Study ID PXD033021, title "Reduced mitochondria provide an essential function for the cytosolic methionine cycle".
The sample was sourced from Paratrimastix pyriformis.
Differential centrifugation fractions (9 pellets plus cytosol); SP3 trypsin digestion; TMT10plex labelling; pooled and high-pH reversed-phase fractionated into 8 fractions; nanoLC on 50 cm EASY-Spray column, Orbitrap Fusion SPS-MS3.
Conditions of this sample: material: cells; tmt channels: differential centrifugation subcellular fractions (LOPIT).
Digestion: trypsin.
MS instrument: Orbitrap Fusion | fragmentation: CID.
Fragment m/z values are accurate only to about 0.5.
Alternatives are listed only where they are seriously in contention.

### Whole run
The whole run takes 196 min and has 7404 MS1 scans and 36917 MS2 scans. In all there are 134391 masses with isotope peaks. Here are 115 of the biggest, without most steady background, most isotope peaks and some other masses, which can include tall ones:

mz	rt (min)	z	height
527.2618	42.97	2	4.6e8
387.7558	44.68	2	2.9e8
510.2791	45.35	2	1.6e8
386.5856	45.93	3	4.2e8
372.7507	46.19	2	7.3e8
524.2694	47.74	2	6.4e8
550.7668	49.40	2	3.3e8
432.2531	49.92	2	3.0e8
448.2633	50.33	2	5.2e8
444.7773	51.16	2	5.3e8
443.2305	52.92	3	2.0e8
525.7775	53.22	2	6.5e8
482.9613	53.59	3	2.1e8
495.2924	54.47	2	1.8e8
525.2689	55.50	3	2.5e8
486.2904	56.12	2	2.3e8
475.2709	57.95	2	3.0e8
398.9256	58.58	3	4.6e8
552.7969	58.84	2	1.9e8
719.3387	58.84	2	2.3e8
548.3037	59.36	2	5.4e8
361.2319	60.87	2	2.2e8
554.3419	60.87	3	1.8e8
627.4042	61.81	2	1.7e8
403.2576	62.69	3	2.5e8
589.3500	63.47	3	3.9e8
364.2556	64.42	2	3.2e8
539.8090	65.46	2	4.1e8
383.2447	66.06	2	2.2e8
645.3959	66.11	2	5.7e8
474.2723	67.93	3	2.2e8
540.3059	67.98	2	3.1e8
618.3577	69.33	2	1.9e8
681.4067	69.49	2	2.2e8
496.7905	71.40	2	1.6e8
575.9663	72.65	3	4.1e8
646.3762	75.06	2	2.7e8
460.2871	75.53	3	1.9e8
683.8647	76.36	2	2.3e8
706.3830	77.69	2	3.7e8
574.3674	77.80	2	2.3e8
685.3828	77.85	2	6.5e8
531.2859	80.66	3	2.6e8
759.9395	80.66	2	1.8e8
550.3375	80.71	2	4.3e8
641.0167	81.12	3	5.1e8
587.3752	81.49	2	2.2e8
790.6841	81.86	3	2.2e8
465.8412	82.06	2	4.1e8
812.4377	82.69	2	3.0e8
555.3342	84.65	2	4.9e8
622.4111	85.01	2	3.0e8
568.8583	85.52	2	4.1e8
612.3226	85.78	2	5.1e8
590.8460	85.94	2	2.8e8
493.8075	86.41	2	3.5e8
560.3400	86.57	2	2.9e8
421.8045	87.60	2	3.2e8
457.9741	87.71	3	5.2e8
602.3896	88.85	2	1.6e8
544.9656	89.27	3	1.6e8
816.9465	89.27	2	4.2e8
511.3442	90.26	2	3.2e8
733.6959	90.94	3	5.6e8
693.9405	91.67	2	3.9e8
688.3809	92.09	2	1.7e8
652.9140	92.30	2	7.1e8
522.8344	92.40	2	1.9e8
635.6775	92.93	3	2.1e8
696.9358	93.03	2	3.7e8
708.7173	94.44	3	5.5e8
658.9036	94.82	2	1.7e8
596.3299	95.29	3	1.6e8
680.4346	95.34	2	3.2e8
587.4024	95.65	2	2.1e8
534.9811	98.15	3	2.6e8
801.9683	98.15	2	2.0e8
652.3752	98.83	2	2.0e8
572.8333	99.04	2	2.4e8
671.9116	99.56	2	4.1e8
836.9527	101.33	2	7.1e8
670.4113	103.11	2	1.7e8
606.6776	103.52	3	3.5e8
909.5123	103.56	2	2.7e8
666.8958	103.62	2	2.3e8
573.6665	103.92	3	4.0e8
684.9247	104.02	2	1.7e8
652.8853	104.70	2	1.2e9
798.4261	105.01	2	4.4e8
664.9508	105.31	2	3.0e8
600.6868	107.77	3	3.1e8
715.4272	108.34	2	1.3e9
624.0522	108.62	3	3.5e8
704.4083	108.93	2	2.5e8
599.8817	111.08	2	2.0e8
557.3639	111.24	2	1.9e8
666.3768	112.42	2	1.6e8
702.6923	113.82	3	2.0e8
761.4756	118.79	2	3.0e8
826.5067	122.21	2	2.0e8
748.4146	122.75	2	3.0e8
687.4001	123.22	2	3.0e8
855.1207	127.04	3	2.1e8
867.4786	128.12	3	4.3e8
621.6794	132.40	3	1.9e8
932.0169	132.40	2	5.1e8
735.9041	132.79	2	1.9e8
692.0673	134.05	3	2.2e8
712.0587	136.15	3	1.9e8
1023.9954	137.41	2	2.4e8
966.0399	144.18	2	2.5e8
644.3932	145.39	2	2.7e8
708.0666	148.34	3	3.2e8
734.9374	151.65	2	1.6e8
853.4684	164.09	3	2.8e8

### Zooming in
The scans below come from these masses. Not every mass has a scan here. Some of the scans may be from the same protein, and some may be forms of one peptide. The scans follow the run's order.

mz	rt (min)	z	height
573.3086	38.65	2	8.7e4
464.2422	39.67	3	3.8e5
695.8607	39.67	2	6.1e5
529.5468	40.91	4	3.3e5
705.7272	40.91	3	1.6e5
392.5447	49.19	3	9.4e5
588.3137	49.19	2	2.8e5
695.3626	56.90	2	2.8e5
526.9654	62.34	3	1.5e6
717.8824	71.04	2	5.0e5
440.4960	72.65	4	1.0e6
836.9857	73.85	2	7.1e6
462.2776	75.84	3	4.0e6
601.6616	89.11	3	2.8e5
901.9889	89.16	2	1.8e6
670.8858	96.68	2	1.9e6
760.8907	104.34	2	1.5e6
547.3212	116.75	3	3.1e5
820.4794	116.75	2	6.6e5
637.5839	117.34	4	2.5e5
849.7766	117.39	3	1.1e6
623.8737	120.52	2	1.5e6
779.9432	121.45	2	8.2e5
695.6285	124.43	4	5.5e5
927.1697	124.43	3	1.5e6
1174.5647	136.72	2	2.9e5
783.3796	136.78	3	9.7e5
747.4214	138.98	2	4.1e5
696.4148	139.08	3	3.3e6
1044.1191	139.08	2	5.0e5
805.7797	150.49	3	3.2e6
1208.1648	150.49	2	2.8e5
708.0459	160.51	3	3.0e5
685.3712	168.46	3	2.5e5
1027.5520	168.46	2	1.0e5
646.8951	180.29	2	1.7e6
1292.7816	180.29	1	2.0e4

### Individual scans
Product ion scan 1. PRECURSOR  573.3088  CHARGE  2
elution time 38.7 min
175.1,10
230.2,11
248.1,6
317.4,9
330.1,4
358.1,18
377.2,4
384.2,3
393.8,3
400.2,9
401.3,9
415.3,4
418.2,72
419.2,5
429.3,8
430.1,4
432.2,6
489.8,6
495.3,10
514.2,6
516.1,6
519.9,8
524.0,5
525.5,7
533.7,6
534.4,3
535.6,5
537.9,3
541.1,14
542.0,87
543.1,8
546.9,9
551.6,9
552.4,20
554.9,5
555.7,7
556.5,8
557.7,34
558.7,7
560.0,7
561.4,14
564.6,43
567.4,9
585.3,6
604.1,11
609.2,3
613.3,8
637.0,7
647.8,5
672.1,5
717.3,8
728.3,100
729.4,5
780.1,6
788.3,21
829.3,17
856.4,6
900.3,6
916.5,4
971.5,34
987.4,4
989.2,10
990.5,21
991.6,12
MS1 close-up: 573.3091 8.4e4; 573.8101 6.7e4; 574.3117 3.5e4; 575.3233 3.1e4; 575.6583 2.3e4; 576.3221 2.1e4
Peaks accounted for:
* 175.1 = y1+
* 418.2 = y3+
* 604.1 = y5+
* 717.3 = y6+
* 788.3 = y7+
* 358.1 = b1+
* 429.3 = b2+
* 542.0 = b3+
* 613.3 = b4+
* 728.3 = b5+
* 856.4 = b6+
* 971.5 = b7+
* 400.2 = y3-H2O+
* 516.1 = y4-NH3+
* 330.1 = a1+
* 514.2 = a3+
* 585.3 = a4+
* 564.6 = parent-H2O++
* 419.2 = y3+ iso1
* 543.1 = b3+ iso1
* 729.4 = b5+ iso1
Match: [+229.1629]-QAIADQDR
Assignment confidence: 99%
Not ruled out: none

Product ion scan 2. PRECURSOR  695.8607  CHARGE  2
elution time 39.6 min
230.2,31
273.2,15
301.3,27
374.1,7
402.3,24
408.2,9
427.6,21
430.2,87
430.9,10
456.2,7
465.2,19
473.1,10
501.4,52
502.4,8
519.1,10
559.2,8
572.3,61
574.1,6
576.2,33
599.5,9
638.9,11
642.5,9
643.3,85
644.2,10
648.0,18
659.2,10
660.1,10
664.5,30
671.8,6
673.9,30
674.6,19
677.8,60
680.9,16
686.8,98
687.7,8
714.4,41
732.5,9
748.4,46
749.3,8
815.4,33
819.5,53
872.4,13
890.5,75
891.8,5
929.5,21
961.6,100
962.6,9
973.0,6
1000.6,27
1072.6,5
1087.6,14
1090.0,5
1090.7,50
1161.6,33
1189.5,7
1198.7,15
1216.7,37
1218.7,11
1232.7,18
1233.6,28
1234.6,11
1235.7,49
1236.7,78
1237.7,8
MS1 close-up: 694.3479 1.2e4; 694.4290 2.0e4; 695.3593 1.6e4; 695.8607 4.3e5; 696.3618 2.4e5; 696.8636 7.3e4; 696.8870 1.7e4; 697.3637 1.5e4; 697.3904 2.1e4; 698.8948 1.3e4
Peaks accounted for:
* 519.1 = y5+
* 576.2 = y6+
* 748.4 = y8+
* 819.5 = y9+
* 890.5 = y10+
* 961.6 = y11+
* 1090.7 = y12+
* 301.3 = b1+
* 430.2 = b2+
* 501.4 = b3+
* 572.3 = b4+
* 643.3 = b5+
* 714.4 = b6+
* 815.4 = b7+
* 872.4 = b8+
* 929.5 = b9+
* 1000.6 = b10+
* 1087.6 = b11+
* 1216.7 = b12+
* 374.1 = y3-NH3+
* 1072.6 = y12-H2O+
* 1198.7 = b12-H2O+
* 273.2 = a1+
* 402.3 = a2+
* 686.8 = parent-H2O++
* 502.4 = b3+ iso1
* 644.2 = b5+ iso1
* 749.3 = y8+ iso1
* 962.6 = y11+ iso1
Match: [+229.1629]-AEAAAATGGASER
Assignment confidence: 99%
Not ruled out: none

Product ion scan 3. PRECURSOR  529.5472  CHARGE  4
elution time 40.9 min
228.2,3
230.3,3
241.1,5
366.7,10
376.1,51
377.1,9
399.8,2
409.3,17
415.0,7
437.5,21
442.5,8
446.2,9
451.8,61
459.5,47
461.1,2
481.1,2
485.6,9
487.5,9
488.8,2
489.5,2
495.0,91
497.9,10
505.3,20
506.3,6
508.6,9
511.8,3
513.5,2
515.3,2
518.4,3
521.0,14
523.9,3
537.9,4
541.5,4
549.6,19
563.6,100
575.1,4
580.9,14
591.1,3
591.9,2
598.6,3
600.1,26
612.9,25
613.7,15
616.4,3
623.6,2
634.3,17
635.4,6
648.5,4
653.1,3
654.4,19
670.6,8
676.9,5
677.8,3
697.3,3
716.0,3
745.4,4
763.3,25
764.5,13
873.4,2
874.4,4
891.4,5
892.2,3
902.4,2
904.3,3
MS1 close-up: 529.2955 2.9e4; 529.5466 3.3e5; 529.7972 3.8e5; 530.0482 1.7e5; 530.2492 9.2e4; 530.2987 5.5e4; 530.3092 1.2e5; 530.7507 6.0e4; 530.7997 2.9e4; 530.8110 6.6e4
Peaks accounted for:
* 376.1 = y1+
* 505.3 = y2+
* 634.3 = y3+
* 763.3 = y4+
* 600.1 = y8++
* 459.5 = b4++
* 563.6 = b6++
* 612.9 = b7++
* 676.9 = b8++
* 451.8 = b8+++
* 580.9 = b11+++
* 616.4 = y3-H2O+
* 745.4 = y4-H2O+
* 873.4 = y5-H2O+
* 495.0 = b5++ or b9+++
* 377.1 = y1+ iso1
* 506.3 = y2+ iso1
* 635.4 = y3+ iso1
* 764.5 = y4+ iso1
Match: [+229.1629]-SK[+229.1629]NEAHVQEEEK[+229.1629]
Assignment confidence: 99%
Not ruled out: none

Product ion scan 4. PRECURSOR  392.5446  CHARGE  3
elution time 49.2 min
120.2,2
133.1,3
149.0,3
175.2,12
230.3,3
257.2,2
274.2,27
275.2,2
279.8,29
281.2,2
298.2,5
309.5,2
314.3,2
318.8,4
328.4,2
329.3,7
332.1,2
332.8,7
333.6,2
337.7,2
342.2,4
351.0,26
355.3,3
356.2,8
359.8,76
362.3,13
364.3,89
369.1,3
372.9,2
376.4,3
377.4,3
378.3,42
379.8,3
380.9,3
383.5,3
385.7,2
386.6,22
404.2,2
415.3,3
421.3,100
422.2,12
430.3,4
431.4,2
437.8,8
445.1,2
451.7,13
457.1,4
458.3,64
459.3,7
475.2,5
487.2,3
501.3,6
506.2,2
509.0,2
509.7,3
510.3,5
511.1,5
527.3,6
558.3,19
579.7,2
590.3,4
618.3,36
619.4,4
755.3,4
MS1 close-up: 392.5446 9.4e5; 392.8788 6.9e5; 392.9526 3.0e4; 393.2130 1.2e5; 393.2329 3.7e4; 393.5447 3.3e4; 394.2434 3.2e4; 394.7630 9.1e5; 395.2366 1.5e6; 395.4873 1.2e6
Peaks accounted for:
* 175.2 = y1+
* 274.2 = y2+
* 421.3 = y3+
* 558.3 = y4+
* 279.8 = y4++
* 359.8 = y5++
* 329.3 = b1+
* 458.3 = b2+
* 618.3 = b3+
* 378.3 = b4++
* 451.7 = b5++
* 501.3 = b6++
* 430.3 = a2+
* 386.6 = parent-H2O+++
* 120.2 = immonium F
* 422.2 = y3+ iso1
* 459.3 = b2+ iso1
* 619.4 = b3+ iso1
Match: [+229.1629]-VEC[+57.0215]HFVR
Assignment confidence: 99%
Not ruled out: none

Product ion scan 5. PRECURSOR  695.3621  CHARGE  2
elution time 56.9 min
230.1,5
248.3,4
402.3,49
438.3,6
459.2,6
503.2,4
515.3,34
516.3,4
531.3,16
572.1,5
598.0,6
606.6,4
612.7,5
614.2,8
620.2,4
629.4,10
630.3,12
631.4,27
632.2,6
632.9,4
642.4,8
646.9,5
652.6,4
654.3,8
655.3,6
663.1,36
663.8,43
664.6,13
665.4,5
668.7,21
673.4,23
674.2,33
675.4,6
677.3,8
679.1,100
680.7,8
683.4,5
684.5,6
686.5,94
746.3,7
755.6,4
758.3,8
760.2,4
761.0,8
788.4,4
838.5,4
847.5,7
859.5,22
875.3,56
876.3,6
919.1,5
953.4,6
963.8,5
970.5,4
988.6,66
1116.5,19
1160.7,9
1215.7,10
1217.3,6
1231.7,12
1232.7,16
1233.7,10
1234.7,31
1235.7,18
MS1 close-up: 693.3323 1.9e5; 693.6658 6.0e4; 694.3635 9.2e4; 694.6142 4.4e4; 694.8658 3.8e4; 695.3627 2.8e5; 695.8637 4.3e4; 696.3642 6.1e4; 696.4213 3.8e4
Peaks accounted for:
* 515.3 = y4+
* 859.5 = y7+
* 988.6 = y8+
* 531.3 = b3+
* 746.3 = b5+
* 875.3 = b6+
* 1116.5 = b8+
* 1215.7 = b9+
* 503.2 = a3+
* 847.5 = a6+
* 402.3 = y3+ or b2+
* 686.5 = parent-H2O++
* 516.3 = y4+ iso1
* 876.3 = b6+ iso1
Match: [+229.1629]-GDETNEIQVR
Assignment confidence: 99%
Not ruled out: none

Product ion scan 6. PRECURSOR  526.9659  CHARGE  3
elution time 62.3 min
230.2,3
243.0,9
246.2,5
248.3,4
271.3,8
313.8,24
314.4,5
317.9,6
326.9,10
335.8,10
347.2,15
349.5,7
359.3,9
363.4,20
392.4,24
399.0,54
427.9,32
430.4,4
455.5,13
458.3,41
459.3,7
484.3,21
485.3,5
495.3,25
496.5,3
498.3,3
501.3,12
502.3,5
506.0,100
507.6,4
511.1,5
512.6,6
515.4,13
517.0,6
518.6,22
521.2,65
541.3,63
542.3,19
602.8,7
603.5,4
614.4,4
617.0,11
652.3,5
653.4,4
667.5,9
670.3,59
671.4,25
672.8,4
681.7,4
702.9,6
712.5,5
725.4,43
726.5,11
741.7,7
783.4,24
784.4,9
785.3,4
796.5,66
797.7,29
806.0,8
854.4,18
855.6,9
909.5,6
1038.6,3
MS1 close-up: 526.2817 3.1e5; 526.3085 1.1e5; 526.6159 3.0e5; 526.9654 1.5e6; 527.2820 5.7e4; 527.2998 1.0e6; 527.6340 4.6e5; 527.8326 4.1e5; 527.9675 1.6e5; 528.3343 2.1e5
Peaks accounted for:
* 246.2 = y2+
* 347.2 = y3+
* 484.3 = y4+
* 541.3 = y5+
* 271.3 = y5++
* 670.3 = y6+
* 335.8 = y6++
* 783.4 = y7+
* 392.4 = y7++
* 854.4 = y8+
* 427.9 = y8++
* 359.3 = b1+
* 458.3 = b2+
* 313.8 = b4++
* 725.4 = b5+
* 363.4 = b5++
* 796.5 = b6+
* 399.0 = b6++
* 909.5 = b7+
* 455.5 = b7++
* 1038.6 = b8+
* 617.0 = b10++
* 667.5 = b11++
* 702.9 = b12++
* 430.4 = a2+
* 501.3 = a3+
* 521.2 = parent-H2O+++
* 459.3 = b2+ iso1
* 485.3 = y4+ iso1
* 542.3 = y5+ iso1
* 671.4 = y6+ iso1
* 726.5 = b5+ iso1
* 784.4 = y7+ iso1
* 797.7 = b6+ iso1
* 855.6 = y8+ iso1
Match: [+229.1629]-EVAPVALEGHTAR
Assignment confidence: 99%
Not ruled out: none

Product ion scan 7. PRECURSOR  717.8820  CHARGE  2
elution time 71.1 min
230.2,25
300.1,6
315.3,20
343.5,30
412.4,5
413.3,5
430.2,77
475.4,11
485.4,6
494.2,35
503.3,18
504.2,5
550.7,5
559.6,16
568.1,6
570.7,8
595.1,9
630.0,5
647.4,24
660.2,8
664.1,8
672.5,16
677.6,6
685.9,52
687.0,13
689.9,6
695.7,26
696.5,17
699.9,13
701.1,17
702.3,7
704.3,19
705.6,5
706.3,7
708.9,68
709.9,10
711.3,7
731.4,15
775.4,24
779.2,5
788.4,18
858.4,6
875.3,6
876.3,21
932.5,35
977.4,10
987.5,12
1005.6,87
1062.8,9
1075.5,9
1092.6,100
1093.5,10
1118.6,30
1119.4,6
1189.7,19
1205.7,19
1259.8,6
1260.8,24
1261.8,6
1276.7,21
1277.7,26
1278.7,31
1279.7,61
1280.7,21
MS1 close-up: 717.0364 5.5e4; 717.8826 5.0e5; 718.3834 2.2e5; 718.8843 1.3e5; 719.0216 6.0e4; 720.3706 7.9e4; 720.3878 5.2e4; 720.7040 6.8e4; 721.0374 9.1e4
Peaks accounted for:
* 430.2 = y4+
* 559.6 = y5+
* 660.2 = y6+
* 731.4 = y7+
* 788.4 = y8+
* 875.3 = y9+
* 932.5 = y10+
* 1092.6 = y11+
* 343.5 = b1+
* 503.3 = b2+
* 647.4 = b4+
* 704.3 = b5+
* 775.4 = b6+
* 876.3 = b7+
* 1005.6 = b8+
* 1118.6 = b9+
* 1189.7 = b10+
* 1260.8 = b11+
* 300.1 = y3-NH3+
* 412.4 = y4-H2O+
* 1075.5 = y11-NH3+
* 485.4 = b2-H2O+
* 987.5 = b8-H2O+
* 315.3 = a1+
* 475.4 = a2+
* 708.9 = parent-H2O++
* 504.2 = b2+ iso1
* 1093.5 = y11+ iso1
* 1119.4 = b9+ iso1
* 1261.8 = b11+ iso1
Match: [+229.1629]-LC[+57.0215]GSGATELAAR
Assignment confidence: 99%
Not ruled out: none

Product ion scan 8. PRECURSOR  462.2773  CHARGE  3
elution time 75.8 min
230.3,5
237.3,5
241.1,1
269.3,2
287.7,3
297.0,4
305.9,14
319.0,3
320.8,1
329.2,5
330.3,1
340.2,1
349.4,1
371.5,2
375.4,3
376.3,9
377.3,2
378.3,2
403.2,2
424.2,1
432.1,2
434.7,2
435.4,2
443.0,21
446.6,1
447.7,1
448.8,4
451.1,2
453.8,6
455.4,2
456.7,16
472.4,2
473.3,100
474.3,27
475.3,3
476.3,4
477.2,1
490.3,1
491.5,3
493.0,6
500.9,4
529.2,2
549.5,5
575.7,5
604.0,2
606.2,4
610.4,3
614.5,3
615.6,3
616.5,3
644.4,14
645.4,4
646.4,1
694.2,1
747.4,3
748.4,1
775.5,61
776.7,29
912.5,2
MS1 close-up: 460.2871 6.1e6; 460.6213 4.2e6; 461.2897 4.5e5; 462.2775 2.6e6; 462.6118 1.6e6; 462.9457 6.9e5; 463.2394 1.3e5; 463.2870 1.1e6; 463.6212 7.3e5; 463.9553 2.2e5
Peaks accounted for:
* 376.3 = y1+
* 473.3 = y2+
* 237.3 = y2++
* 610.4 = y3+
* 305.9 = y3++
* 371.5 = y4++
* 329.2 = b1+
* 476.3 = b2+
* 644.4 = b4+
* 775.5 = b5+
* 912.5 = b6+
* 377.3 = y1+ iso1
* 474.3 = y2+ iso1
* 477.2 = b2+ iso1
* 645.4 = b4+ iso1
Match: [+229.1629]-VFPAMHPK[+229.1629]
Assignment confidence: 99%
Not ruled out: none

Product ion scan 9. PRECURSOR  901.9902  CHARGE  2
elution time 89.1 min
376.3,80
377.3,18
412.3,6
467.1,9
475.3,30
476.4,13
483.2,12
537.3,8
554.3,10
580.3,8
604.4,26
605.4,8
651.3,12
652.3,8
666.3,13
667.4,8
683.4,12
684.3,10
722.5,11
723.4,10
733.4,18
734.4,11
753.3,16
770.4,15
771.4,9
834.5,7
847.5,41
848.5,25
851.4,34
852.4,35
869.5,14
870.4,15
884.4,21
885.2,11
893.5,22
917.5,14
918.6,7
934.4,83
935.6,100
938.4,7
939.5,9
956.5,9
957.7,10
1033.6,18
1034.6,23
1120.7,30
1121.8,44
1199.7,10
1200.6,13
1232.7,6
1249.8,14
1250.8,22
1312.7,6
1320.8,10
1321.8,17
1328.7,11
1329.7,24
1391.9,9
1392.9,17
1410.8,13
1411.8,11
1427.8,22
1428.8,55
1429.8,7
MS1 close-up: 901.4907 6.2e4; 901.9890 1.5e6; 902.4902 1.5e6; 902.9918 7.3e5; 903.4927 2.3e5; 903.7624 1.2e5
Peaks accounted for:
* 376.3 = y1+
* 475.3 = y2+
* 604.4 = y3+
* 733.4 = y4+
* 847.5 = y5+
* 934.4 = y6+
* 1033.6 = y7+
* 1120.7 = y8+
* 1249.8 = y9+
* 1391.9 = y11+
* 412.3 = b4+
* 483.2 = b5+
* 554.3 = b6+
* 683.4 = b7+
* 770.4 = b8+
* 869.5 = b9+
* 956.5 = b10+
* 1199.7 = b12+
* 1328.7 = b13+
* 1427.8 = b14+
* 917.5 = y6-NH3+
* 1232.7 = y9-NH3+
* 537.3 = b6-NH3+
* 666.3 = b7-NH3+
* 753.3 = b8-NH3+
* 851.4 = b9-H2O+
* 852.4 = b9-NH3+
* 938.4 = b10-H2O+
* 939.5 = b10-NH3+
* 377.3 = y1+ iso1
* 476.4 = y2+ iso1
* 605.4 = y3+ iso1
* 734.4 = y4+ iso1
* 771.4 = b8+ iso1
* 848.5 = y5+ iso1
* 918.6 = y6-NH3+ iso1
Match: NALLAAESVSNEEVK[+229.1629]
Assignment confidence: 99%
Not ruled out: none

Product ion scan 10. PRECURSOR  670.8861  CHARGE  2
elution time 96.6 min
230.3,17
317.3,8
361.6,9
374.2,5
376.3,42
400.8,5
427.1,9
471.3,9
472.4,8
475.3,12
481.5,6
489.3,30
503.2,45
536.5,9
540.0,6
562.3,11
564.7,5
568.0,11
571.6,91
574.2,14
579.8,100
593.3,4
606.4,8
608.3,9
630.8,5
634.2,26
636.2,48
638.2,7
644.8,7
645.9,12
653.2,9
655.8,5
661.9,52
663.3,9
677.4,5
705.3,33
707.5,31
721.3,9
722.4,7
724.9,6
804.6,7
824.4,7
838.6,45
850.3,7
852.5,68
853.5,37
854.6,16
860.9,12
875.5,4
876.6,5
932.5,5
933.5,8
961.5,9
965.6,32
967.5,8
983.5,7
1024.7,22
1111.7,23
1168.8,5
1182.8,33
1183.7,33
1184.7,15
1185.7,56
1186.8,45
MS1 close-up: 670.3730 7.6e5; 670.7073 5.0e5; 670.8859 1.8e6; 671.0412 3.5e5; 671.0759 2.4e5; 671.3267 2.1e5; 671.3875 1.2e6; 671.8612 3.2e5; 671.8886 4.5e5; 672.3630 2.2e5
Peaks accounted for:
* 376.3 = y1+
* 489.3 = y2+
* 707.5 = y4+
* 838.6 = y5+
* 967.5 = y6+
* 1024.7 = y7+
* 317.3 = b1+
* 374.2 = b2+
* 503.2 = b3+
* 634.2 = b4+
* 705.3 = b5+
* 852.5 = b6+
* 965.6 = b7+
* 475.3 = a3+
* 606.4 = a4+
* 677.4 = a5+
* 824.4 = a6+
* 661.9 = parent-H2O++
* 853.5 = b6+ iso1
Match: [+229.1629]-SGEMAFLK[+229.1629]
Assignment confidence: 99%
Not ruled out: none

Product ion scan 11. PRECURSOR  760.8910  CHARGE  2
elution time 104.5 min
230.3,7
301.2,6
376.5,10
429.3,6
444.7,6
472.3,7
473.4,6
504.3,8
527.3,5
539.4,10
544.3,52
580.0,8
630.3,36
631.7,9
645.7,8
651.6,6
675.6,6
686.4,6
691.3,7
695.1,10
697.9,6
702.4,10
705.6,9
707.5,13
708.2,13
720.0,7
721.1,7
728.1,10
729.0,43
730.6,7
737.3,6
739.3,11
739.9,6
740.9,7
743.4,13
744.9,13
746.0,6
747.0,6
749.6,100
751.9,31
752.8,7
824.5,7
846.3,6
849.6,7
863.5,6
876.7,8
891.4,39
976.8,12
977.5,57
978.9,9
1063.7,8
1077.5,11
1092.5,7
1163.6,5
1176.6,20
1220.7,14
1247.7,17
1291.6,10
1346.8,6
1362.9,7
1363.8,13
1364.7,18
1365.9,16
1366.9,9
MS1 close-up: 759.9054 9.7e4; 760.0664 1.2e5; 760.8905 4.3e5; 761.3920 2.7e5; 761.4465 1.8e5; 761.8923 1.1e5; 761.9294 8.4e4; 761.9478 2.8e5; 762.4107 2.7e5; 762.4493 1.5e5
Peaks accounted for:
* 630.3 = y5+
* 977.5 = y8+
* 1092.5 = y9+
* 1163.6 = y10+
* 1220.7 = y11+
* 301.2 = b1+
* 429.3 = b3+
* 544.3 = b4+
* 891.4 = b7+
* 1077.5 = b8+
* 1176.6 = b9+
* 1247.7 = b10+
* 1346.8 = b11+
* 527.3 = b4-NH3+
* 863.5 = a7+
* 751.9 = parent-H2O++
Match: [+229.1629]-AGADMSEWVAVR
Assignment confidence: 99%
Not ruled out: none

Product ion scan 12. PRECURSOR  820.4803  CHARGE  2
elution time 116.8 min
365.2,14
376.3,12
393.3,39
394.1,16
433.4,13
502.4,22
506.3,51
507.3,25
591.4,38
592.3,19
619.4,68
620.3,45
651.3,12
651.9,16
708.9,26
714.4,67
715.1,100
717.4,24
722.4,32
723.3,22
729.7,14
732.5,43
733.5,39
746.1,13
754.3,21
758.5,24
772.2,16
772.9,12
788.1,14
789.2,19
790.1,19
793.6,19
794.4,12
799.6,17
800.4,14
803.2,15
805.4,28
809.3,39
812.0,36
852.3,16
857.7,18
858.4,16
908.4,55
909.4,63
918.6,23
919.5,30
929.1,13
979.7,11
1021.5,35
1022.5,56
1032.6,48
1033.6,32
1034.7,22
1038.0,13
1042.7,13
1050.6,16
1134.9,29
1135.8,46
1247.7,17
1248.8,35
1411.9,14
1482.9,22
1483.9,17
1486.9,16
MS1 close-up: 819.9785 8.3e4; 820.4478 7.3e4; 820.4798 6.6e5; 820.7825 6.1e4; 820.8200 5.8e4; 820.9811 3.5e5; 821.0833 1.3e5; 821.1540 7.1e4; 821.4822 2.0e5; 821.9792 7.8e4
Peaks accounted for:
* 376.3 = y1+
* 433.4 = y2+
* 722.4 = y5+
* 908.4 = y7+
* 1021.5 = y8+
* 1247.7 = y10+
* 393.3 = b1+
* 506.3 = b2+
* 619.4 = b3+
* 732.5 = b4+
* 918.6 = b6+
* 502.4 = y8-H2O++
* 714.4 = b4-H2O+
* 365.2 = a1+
* 591.4 = y4+ or a3+
* 812.0 = parent-H2O++
Match: [+229.1629]-YIIIGEMGTGK[+229.1629]
Assignment confidence: 99%
Not ruled out: none

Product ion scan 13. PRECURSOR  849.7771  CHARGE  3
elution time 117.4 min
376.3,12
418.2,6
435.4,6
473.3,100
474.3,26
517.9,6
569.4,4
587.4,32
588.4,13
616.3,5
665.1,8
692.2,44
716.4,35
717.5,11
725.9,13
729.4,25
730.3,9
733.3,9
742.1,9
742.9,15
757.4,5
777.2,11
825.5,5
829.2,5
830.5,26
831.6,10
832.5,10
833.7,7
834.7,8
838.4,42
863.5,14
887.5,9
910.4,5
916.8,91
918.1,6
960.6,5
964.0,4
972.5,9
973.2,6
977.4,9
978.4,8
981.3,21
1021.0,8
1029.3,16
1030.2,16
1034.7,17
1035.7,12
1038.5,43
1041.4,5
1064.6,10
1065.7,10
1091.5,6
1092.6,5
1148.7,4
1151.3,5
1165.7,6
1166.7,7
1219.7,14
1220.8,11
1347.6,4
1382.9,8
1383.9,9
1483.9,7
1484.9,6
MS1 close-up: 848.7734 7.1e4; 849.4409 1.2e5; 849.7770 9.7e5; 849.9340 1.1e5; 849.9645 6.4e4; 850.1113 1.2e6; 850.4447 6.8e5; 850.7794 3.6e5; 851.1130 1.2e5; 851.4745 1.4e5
Peaks accounted for:
* 376.3 = y1+
* 473.3 = y2+
* 587.4 = y3+
* 716.4 = y4+
* 863.5 = y5+
* 977.4 = y6+
* 1064.6 = y7+
* 1165.7 = y8+
* 665.1 = y9++
* 757.4 = y11++
* 418.2 = b2+
* 616.3 = b4+
* 830.5 = b6+
* 887.5 = b7+
* 1034.7 = b8+
* 1091.5 = b9+
* 1219.7 = b10+
* 692.2 = b11++
* 742.9 = b12++
* 916.8 = b15++
* 981.3 = b16++
* 569.4 = y3-H2O+
* 960.6 = y6-NH3+
* 1148.7 = y8-NH3+
* 777.2 = b13-H2O++
* 729.4 = b5+ or y10++
* 474.3 = y2+ iso1
* 588.4 = y3+ iso1
* 717.5 = y4+ iso1
* 831.6 = b6+ iso1
* 1035.7 = b8+ iso1
* 1092.6 = b9+ iso1
* 1220.8 = b10+ iso1
Match: [+229.1629]-TSPTLTGFGQYTSNFENPK[+229.1629]
Assignment confidence: 99%
Not ruled out: none

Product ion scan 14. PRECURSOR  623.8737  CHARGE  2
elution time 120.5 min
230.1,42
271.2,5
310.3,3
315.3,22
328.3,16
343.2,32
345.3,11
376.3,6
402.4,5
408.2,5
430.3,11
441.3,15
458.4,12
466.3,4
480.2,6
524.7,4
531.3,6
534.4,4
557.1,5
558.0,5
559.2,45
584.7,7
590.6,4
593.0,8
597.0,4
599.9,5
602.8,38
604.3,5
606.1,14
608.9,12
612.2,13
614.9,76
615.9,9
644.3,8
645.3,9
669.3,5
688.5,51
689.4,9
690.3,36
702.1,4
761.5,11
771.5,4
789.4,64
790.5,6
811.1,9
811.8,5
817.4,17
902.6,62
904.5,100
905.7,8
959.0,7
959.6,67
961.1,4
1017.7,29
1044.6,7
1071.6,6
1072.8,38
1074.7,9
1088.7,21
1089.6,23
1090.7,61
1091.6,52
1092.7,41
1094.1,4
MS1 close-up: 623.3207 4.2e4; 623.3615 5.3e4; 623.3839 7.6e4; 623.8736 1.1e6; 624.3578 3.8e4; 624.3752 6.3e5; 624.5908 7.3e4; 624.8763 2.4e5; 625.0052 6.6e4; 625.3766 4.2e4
Peaks accounted for:
* 345.3 = y3+
* 458.4 = y4+
* 230.1 = y4++
* 688.5 = y6+
* 817.4 = y7+
* 904.5 = y8+
* 343.2 = b1+
* 430.3 = b2+
* 559.2 = b3+
* 690.3 = b4+
* 789.4 = b5+
* 902.6 = b6+
* 959.6 = b7+
* 271.2 = y2-NH3+
* 441.3 = y4-NH3+
* 771.5 = b5-H2O+
* 315.3 = a1+
* 531.3 = a3+
* 1044.6 = a8+
* 614.9 = parent-H2O++
* 689.4 = y6+ iso1
* 790.5 = b5+ iso1
Match: [+229.1629]-LSEMVLGLR
Assignment confidence: 99%
Not ruled out: none

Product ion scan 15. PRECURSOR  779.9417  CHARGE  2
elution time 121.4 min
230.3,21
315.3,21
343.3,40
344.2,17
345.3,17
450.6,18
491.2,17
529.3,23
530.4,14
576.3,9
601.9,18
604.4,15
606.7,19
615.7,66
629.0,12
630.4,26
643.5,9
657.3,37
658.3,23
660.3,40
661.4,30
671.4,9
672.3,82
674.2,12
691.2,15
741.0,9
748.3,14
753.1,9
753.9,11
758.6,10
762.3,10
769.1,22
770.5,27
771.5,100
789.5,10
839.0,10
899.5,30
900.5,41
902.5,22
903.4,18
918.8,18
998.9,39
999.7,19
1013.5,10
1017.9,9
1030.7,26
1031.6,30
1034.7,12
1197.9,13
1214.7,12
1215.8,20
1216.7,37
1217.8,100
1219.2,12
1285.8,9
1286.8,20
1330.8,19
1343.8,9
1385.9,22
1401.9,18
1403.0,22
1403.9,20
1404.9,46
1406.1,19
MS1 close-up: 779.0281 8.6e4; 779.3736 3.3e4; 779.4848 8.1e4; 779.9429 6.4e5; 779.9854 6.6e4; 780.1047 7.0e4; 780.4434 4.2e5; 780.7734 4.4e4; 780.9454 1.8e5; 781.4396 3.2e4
Peaks accounted for:
* 660.3 = y6+
* 789.5 = y7+
* 902.5 = y8+
* 1030.7 = y9+
* 1216.7 = y10+
* 343.3 = b1+
* 529.3 = b2+
* 657.3 = b3+
* 770.5 = b4+
* 899.5 = b5+
* 1214.7 = b8+
* 1285.8 = b9+
* 1013.5 = y9-NH3+
* 315.3 = a1+
Match: [+229.1629]-LWQLEVSEAVR
Assignment confidence: 99%
Not ruled out: none

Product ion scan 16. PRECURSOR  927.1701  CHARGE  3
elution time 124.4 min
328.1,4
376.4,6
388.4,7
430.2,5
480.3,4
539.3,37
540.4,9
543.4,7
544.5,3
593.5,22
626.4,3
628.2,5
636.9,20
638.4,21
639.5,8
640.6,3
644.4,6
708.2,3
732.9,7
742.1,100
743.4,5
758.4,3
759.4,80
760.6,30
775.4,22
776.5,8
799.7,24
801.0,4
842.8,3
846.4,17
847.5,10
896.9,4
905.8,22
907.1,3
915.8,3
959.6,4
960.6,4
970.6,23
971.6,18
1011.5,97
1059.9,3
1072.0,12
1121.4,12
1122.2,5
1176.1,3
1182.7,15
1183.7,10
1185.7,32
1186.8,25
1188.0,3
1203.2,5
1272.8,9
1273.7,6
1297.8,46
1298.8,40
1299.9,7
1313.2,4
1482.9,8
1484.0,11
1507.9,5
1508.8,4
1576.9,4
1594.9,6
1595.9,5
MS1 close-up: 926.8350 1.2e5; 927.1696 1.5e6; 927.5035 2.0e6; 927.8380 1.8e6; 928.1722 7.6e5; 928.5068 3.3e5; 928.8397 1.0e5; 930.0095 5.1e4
Peaks accounted for:
* 376.4 = y1+
* 539.3 = y2+
* 638.4 = y3+
* 775.4 = y4+
* 388.4 = y4++
* 959.6 = y6+
* 480.3 = y6++
* 1185.7 = y8+
* 593.5 = y8++
* 1272.8 = y9+
* 636.9 = y9++
* 1482.9 = y11+
* 742.1 = y11++
* 799.7 = y12++
* 905.8 = y14++
* 1011.5 = y16++
* 430.2 = b2+
* 543.4 = b3+
* 644.4 = b4+
* 759.4 = b5+
* 970.6 = b7+
* 1182.7 = b9+
* 1297.8 = b10+
* 1507.9 = b12+
* 1594.9 = b13+
* 1072.0 = b18++
* 1121.4 = b19++
* 758.4 = y4-NH3+
* 732.9 = y11-H2O++
* 626.4 = b4-H2O+
* 1576.9 = b13-H2O+
* 846.4 = y5+ or b14++
* 540.4 = y2+ iso1
* 544.5 = b3+ iso1
* 639.5 = y3+ iso1
* 760.6 = b5+ iso1
* 776.5 = y4+ iso1
* 971.6 = b7+ iso1
* 1183.7 = b9+ iso1
* 1186.8 = y8+ iso1
* 1273.7 = y9+ iso1
* 1298.8 = b10+ iso1
* 1508.8 = b12+ iso1
* 1595.9 = b13+ iso1
Match: [+229.1629]-SLLTDPNPDDPLSPEIAHVYK[+229.1629]
Assignment confidence: 99%
Not ruled out: none

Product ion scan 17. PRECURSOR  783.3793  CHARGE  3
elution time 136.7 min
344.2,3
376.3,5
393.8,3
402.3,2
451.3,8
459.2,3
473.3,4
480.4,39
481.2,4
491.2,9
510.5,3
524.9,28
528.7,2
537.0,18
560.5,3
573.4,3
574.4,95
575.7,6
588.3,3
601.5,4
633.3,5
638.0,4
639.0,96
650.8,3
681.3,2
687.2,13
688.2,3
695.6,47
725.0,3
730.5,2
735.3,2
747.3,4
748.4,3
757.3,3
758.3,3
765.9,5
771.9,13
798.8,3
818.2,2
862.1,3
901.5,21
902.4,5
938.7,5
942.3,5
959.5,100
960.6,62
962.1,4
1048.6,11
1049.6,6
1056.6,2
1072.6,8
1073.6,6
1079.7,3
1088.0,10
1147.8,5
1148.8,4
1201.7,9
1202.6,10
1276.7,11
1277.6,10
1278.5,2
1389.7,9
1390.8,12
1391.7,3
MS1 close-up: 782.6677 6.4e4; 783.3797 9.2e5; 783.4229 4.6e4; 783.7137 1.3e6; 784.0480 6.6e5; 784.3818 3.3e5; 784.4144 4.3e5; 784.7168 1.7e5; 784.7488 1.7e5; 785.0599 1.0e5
Peaks accounted for:
* 402.3 = y3+
* 473.3 = y4+
* 959.5 = y8+
* 480.4 = y8++
* 1072.6 = y9+
* 537.0 = y9++
* 1201.7 = y10+
* 601.5 = y10++
* 650.8 = y11++
* 459.2 = b2+
* 901.5 = b6+
* 451.3 = b6++
* 1048.6 = b7+
* 524.9 = b7++
* 1147.8 = b8+
* 574.4 = b8++
* 1276.7 = b9+
* 639.0 = b9++
* 1389.7 = b10+
* 695.6 = b10++
* 938.7 = b14++
* 902.4 = b6+ iso1
* 960.6 = y8+ iso1
* 1049.6 = b7+ iso1
* 1073.6 = y9+ iso1
* 1148.8 = b8+ iso1
* 1277.6 = b9+ iso1
Match: [+229.1629]-DNPMVDFVELPDNC[+57.0215]ANLR
Assignment confidence: 99%
Not ruled out: none

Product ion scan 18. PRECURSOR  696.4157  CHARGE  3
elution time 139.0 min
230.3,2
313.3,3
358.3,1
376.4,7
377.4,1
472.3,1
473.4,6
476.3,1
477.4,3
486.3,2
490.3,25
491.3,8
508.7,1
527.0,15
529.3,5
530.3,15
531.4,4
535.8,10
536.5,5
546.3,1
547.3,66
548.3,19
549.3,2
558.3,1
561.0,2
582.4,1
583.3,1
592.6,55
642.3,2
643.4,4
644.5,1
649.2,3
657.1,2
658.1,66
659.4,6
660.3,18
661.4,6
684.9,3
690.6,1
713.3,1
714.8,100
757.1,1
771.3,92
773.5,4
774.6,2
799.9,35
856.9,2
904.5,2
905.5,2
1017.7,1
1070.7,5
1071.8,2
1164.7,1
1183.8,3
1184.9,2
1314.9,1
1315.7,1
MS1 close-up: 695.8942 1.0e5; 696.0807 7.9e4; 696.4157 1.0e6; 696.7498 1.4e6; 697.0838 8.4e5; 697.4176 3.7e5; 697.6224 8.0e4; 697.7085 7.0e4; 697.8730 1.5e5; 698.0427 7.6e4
Peaks accounted for:
* 376.4 = y1+
* 490.3 = y2+
* 547.3 = y3+
* 660.3 = y4+
* 773.5 = y5+
* 486.3 = b7++
* 1070.7 = b8+
* 535.8 = b8++
* 1183.8 = b9+
* 592.6 = b9++
* 658.1 = b10++
* 771.3 = b12++
* 799.9 = b13++
* 473.4 = y2-NH3+
* 529.3 = y3-H2O+
* 643.4 = y4-NH3+
* 477.4 = b7-H2O++
* 527.0 = b8-H2O++
* 530.3 = a3+ or y3-NH3+
* 714.8 = b11++ or y11++
* 377.4 = y1+ iso1
* 491.3 = y2+ iso1
* 548.3 = y3+ iso1
* 644.5 = y4-NH3+ iso1
* 661.4 = y4+ iso1
* 774.6 = y5+ iso1
* 1071.8 = b8+ iso1
* 1184.9 = b9+ iso1
Match: [+229.1629]-NLTTPNTVIMLIGNK[+229.1629]
Assignment confidence: 99%
Not ruled out: none

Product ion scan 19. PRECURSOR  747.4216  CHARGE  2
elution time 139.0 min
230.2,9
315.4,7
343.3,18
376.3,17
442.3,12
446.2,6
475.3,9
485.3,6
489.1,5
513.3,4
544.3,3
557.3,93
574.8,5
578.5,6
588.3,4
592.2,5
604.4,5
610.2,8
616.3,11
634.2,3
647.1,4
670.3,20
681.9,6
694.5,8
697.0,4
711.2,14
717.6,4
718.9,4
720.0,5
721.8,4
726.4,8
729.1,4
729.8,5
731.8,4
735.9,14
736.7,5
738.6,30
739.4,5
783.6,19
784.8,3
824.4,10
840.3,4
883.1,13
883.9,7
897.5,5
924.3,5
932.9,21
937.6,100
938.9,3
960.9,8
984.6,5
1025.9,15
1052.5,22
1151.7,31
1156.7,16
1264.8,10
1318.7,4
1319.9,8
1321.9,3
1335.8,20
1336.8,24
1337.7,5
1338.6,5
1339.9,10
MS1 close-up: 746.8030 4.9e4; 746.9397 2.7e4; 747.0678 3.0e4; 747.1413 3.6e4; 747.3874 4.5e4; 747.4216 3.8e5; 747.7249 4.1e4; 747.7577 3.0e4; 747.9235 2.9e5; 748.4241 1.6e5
Peaks accounted for:
* 711.2 = y5+
* 824.4 = y6+
* 937.6 = y7+
* 1052.5 = y8+
* 1151.7 = y9+
* 343.3 = b1+
* 442.3 = b2+
* 557.3 = b3+
* 670.3 = b4+
* 783.6 = b5+
* 897.5 = b6+
* 1156.7 = b8+
* 1319.9 = b9+
* 694.5 = y5-NH3+
* 315.4 = a1+
* 738.6 = parent-H2O++
Match: [+229.1629]-LVDLINQMYR
Assignment confidence: 99%
Not ruled out: none

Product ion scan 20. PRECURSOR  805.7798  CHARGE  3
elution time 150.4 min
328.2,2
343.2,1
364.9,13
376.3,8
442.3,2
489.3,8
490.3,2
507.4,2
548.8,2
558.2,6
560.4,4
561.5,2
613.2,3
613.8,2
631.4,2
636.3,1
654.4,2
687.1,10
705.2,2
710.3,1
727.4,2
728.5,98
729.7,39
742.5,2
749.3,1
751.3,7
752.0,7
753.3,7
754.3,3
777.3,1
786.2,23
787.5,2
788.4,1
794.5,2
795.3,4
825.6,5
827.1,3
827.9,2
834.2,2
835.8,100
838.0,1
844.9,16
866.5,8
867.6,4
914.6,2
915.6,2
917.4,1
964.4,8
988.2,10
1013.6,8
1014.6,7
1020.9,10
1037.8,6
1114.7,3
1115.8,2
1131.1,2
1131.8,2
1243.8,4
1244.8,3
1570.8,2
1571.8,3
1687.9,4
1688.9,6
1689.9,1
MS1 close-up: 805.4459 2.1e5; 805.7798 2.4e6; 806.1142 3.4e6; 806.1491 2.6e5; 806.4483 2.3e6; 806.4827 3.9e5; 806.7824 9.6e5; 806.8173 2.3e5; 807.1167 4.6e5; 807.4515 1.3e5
Peaks accounted for:
* 376.3 = y1+
* 489.3 = y2+
* 560.4 = y3+
* 631.4 = y4+
* 728.5 = y5+
* 364.9 = y5++
* 914.6 = y7+
* 654.4 = b4+
* 866.5 = b6+
* 1013.6 = b7+
* 1114.7 = b8+
* 1243.8 = b9+
* 687.1 = b10++
* 751.3 = b11++
* 1687.9 = b13+
* 844.9 = b13++
* 1020.9 = b17++
* 1570.8 = b12-H2O+
* 786.2 = b12-H2O++
* 835.8 = b13-H2O++
* 490.3 = y2+ iso1
* 561.5 = y3+ iso1
* 729.7 = y5+ iso1
* 867.6 = b6+ iso1
* 1115.8 = b8+ iso1
* 1244.8 = b9+ iso1
Match: [+229.1629]-GFGYVLFTEEESVPAALK[+229.1629]
Assignment confidence: 99%
Not ruled out: none

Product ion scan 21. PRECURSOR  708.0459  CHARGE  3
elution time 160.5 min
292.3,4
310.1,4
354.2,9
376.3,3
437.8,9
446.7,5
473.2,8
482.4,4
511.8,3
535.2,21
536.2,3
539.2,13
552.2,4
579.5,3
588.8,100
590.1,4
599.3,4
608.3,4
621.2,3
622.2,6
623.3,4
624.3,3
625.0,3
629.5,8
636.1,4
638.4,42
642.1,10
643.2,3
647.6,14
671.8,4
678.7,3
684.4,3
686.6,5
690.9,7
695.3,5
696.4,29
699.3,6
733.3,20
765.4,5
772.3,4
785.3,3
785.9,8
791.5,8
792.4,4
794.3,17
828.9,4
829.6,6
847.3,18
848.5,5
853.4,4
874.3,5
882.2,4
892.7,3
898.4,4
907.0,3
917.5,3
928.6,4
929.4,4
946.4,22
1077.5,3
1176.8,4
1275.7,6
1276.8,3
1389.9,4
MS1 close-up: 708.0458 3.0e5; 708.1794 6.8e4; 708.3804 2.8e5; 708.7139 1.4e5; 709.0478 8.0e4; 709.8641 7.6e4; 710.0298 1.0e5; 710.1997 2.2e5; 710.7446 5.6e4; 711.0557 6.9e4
Peaks accounted for:
* 310.1 = y2+
* 535.2 = y4+
* 733.3 = y6+
* 847.3 = y7+
* 946.4 = y8+
* 791.5 = b5+
* 1077.5 = b8+
* 539.2 = b8++
* 588.8 = b9++
* 1275.7 = b10+
* 638.4 = b10++
* 1389.9 = b11+
* 794.3 = b13++
* 907.0 = b15++
* 629.5 = b10-H2O++
* 536.2 = y4+ iso1
* 792.4 = b5+ iso1
* 848.5 = y7+ iso1
* 1276.8 = b10+ iso1
Match: [+229.1629]-MFLGITANVVNPTPQQY
Assignment confidence: 99%
Not ruled out: none

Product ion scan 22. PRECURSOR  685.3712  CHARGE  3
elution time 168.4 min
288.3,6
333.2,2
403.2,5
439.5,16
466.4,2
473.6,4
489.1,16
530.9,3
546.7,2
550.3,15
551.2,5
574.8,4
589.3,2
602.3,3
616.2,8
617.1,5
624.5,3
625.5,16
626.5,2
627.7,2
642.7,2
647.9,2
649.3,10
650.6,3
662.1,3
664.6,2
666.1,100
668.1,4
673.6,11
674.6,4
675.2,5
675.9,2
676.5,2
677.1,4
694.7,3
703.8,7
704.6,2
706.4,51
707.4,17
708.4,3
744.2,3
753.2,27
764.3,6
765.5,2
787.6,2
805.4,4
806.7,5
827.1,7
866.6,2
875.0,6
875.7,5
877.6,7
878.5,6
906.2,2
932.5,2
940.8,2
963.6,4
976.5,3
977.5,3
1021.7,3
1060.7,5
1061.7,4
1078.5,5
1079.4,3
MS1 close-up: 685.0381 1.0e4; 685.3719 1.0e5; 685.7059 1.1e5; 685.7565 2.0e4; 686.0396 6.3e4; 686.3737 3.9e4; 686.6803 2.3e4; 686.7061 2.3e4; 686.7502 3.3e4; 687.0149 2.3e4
Peaks accounted for:
* 288.3 = y2+
* 550.3 = y4+
* 649.3 = y5+
* 706.4 = y6+
* 805.4 = y7+
* 963.6 = y9+
* 1078.5 = y10+
* 589.3 = y11++
* 764.3 = b4+
* 877.6 = b5+
* 439.5 = b5++
* 976.5 = b6+
* 489.1 = b6++
* 625.5 = b9++
* 753.2 = b12++
* 666.1 = b10-H2O++
* 551.2 = y4+ iso1
* 707.4 = y6+ iso1
* 977.5 = b6+ iso1
* 1079.4 = y10+ iso1
Match: [+229.1629]-C[+57.0215]IFNLVDGTVGVFDLR
Assignment confidence: 99%
Not ruled out: none

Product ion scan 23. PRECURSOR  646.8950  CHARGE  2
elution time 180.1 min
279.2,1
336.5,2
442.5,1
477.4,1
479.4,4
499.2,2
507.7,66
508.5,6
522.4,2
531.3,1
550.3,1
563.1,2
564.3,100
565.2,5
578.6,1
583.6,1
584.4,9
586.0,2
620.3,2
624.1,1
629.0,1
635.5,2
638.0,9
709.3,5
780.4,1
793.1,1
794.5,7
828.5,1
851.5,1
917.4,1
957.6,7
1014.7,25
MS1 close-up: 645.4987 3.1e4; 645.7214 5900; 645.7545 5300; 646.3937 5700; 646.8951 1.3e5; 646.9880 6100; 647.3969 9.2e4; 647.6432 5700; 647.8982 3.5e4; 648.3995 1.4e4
Peaks accounted for:
* 499.2 = y4+
* 709.3 = y6+
* 584.4 = b4+
* 794.5 = b6+
* 957.6 = b7+
* 1014.7 = b8+
* 638.0 = parent-H2O++
Match: [+229.1629]-VIAAPLYGLF
Assignment confidence: 99%
Not ruled out: none

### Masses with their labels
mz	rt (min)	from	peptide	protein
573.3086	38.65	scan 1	[+229.1629]-QAIADQDR	Eukaryotic translation initiation factor 2 subunit alpha (A0ABQ8UTP2)
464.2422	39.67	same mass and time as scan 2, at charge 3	[+229.1629]-AEAAAATGGASER	RNA-binding protein 34 (A0ABQ8UFL6)
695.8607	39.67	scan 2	[+229.1629]-AEAAAATGGASER	RNA-binding protein 34 (A0ABQ8UFL6)
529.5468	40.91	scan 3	[+229.1629]-SK[+229.1629]NEAHVQEEEK[+229.1629]	U1 small nuclear ribonucleoprotein 70 kDa (A0ABQ8UT90)
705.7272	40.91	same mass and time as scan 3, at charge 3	[+229.1629]-SK[+229.1629]NEAHVQEEEK[+229.1629]	U1 small nuclear ribonucleoprotein 70 kDa (A0ABQ8UT90)
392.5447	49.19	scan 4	[+229.1629]-VEC[+57.0215]HFVR	Trafficking protein particle complex subunit (A0ABQ8UDG2)
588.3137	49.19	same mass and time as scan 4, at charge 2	[+229.1629]-VEC[+57.0215]HFVR	Trafficking protein particle complex subunit (A0ABQ8UDG2)
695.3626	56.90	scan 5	[+229.1629]-GDETNEIQVR	Trafficking protein particle complex subunit (A0ABQ8UDG2)
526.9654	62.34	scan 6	[+229.1629]-EVAPVALEGHTAR	Vegetative incompatibility protein HET-E-1 (A0ABQ8UKT9)
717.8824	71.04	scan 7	[+229.1629]-LC[+57.0215]GSGATELAAR	Vegetative incompatibility protein HET-E-1 (A0ABQ8UKT9)
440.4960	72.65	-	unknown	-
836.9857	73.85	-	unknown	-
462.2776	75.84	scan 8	[+229.1629]-VFPAMHPK[+229.1629]	RNA-binding protein 34 (A0ABQ8UFL6)
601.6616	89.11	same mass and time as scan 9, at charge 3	NALLAAESVSNEEVK[+229.1629]	Eukaryotic translation initiation factor 2 subunit alpha (A0ABQ8UTP2)
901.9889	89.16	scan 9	NALLAAESVSNEEVK[+229.1629]	Eukaryotic translation initiation factor 2 subunit alpha (A0ABQ8UTP2)
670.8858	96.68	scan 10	[+229.1629]-SGEMAFLK[+229.1629]	Trafficking protein particle complex subunit (A0ABQ8UDG2)
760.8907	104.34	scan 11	[+229.1629]-AGADMSEWVAVR	Enolase superfamily member (A0ABQ8UQX0)
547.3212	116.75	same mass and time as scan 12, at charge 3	[+229.1629]-YIIIGEMGTGK[+229.1629]	Ras-related protein Rab-14 (A0ABQ8UUY7)
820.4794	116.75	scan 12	[+229.1629]-YIIIGEMGTGK[+229.1629]	Ras-related protein Rab-14 (A0ABQ8UUY7)
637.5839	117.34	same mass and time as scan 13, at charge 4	[+229.1629]-TSPTLTGFGQYTSNFENPK[+229.1629]	U1 small nuclear ribonucleoprotein 70 kDa (A0ABQ8UT90)
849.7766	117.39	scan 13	[+229.1629]-TSPTLTGFGQYTSNFENPK[+229.1629]	U1 small nuclear ribonucleoprotein 70 kDa (A0ABQ8UT90)
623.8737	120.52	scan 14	[+229.1629]-LSEMVLGLR	Enolase superfamily member (A0ABQ8UQX0)
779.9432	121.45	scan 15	[+229.1629]-LWQLEVSEAVR	Vegetative incompatibility protein HET-E-1 (A0ABQ8UKT9)
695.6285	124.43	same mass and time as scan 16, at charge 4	[+229.1629]-SLLTDPNPDDPLSPEIAHVYK[+229.1629]	Ubiquitin-conjugating enzyme E2 4 (A0ABQ8UQM1)
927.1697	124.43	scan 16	[+229.1629]-SLLTDPNPDDPLSPEIAHVYK[+229.1629]	Ubiquitin-conjugating enzyme E2 4 (A0ABQ8UQM1)
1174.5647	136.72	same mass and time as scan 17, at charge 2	[+229.1629]-DNPMVDFVELPDNC[+57.0215]ANLR	Trafficking protein particle complex subunit (A0ABQ8UDG2)
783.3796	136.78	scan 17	[+229.1629]-DNPMVDFVELPDNC[+57.0215]ANLR	Trafficking protein particle complex subunit (A0ABQ8UDG2)
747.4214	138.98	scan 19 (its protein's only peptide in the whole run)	[+229.1629]-LVDLINQMYR	Hemerythrin (A0ABQ8UKS8) (rests on one peptide)
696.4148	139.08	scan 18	[+229.1629]-NLTTPNTVIMLIGNK[+229.1629]	Ras-related protein Rab-14 (A0ABQ8UUY7)
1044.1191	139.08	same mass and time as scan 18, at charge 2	[+229.1629]-NLTTPNTVIMLIGNK[+229.1629]	Ras-related protein Rab-14 (A0ABQ8UUY7)
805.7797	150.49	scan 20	[+229.1629]-GFGYVLFTEEESVPAALK[+229.1629]	RNA-binding protein 34 (A0ABQ8UFL6)
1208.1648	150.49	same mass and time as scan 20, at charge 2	[+229.1629]-GFGYVLFTEEESVPAALK[+229.1629]	RNA-binding protein 34 (A0ABQ8UFL6)
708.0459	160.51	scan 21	[+229.1629]-MFLGITANVVNPTPQQY	Trafficking protein particle complex subunit (A0ABQ8UDG2)
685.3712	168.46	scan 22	[+229.1629]-C[+57.0215]IFNLVDGTVGVFDLR	Vegetative incompatibility protein HET-E-1 (A0ABQ8UKT9)
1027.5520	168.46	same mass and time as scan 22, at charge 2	[+229.1629]-C[+57.0215]IFNLVDGTVGVFDLR	Vegetative incompatibility protein HET-E-1 (A0ABQ8UKT9)
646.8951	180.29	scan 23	[+229.1629]-VIAAPLYGLF	Eukaryotic translation initiation factor 2 subunit alpha (A0ABQ8UTP2)
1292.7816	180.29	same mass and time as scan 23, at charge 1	[+229.1629]-VIAAPLYGLF	Eukaryotic translation initiation factor 2 subunit alpha (A0ABQ8UTP2)

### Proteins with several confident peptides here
- Scans 1, 9 and 23: 3 peptides of Eukaryotic translation initiation factor 2 subunit alpha (PAPYR_1925, A0ABQ8UTP2). These scans cover residues 148-155, 204-218 and 223-232 of its 348 residues.
- Scans 2, 8 and 20: 3 peptides of RNA-binding protein 34 (PAPYR_7736, A0ABQ8UFL6). These scans cover residues 200-217, 230-237 and 249-261 of its 463 residues.
- Scans 3 and 13: 2 peptides of U1 small nuclear ribonucleoprotein 70 kDa (PAPYR_979, A0ABQ8UT90). These scans cover residues 30-48 and 74-85 of its 241 residues.
- Scans 4, 5, 10, 17 and 21: 5 peptides of Trafficking protein particle complex subunit (PAPYR_7295, A0ABQ8UDG2). These scans cover residues 7-14, 89-105, 111-128, 148-154 and 159-168 of its 183 residues.
- Scans 6, 7, 15 and 22: 4 peptides of Vegetative incompatibility protein HET-E-1 (PAPYR_5770, A0ABQ8UKT9). These scans cover residues 350-365, 542-554, 640-650 and 700-711 of its 721 residues.
- Scans 11 and 14: 2 peptides of Enolase superfamily member (PAPYR_2674, A0ABQ8UQX0). These scans cover residues 12-20 and 267-278 of its 2296 residues.
- Scans 12 and 18: 2 peptides of Ras-related protein Rab-14 (PAPYR_848, A0ABQ8UUY7). These scans cover residues 14-24 and 111-125 of its 217 residues.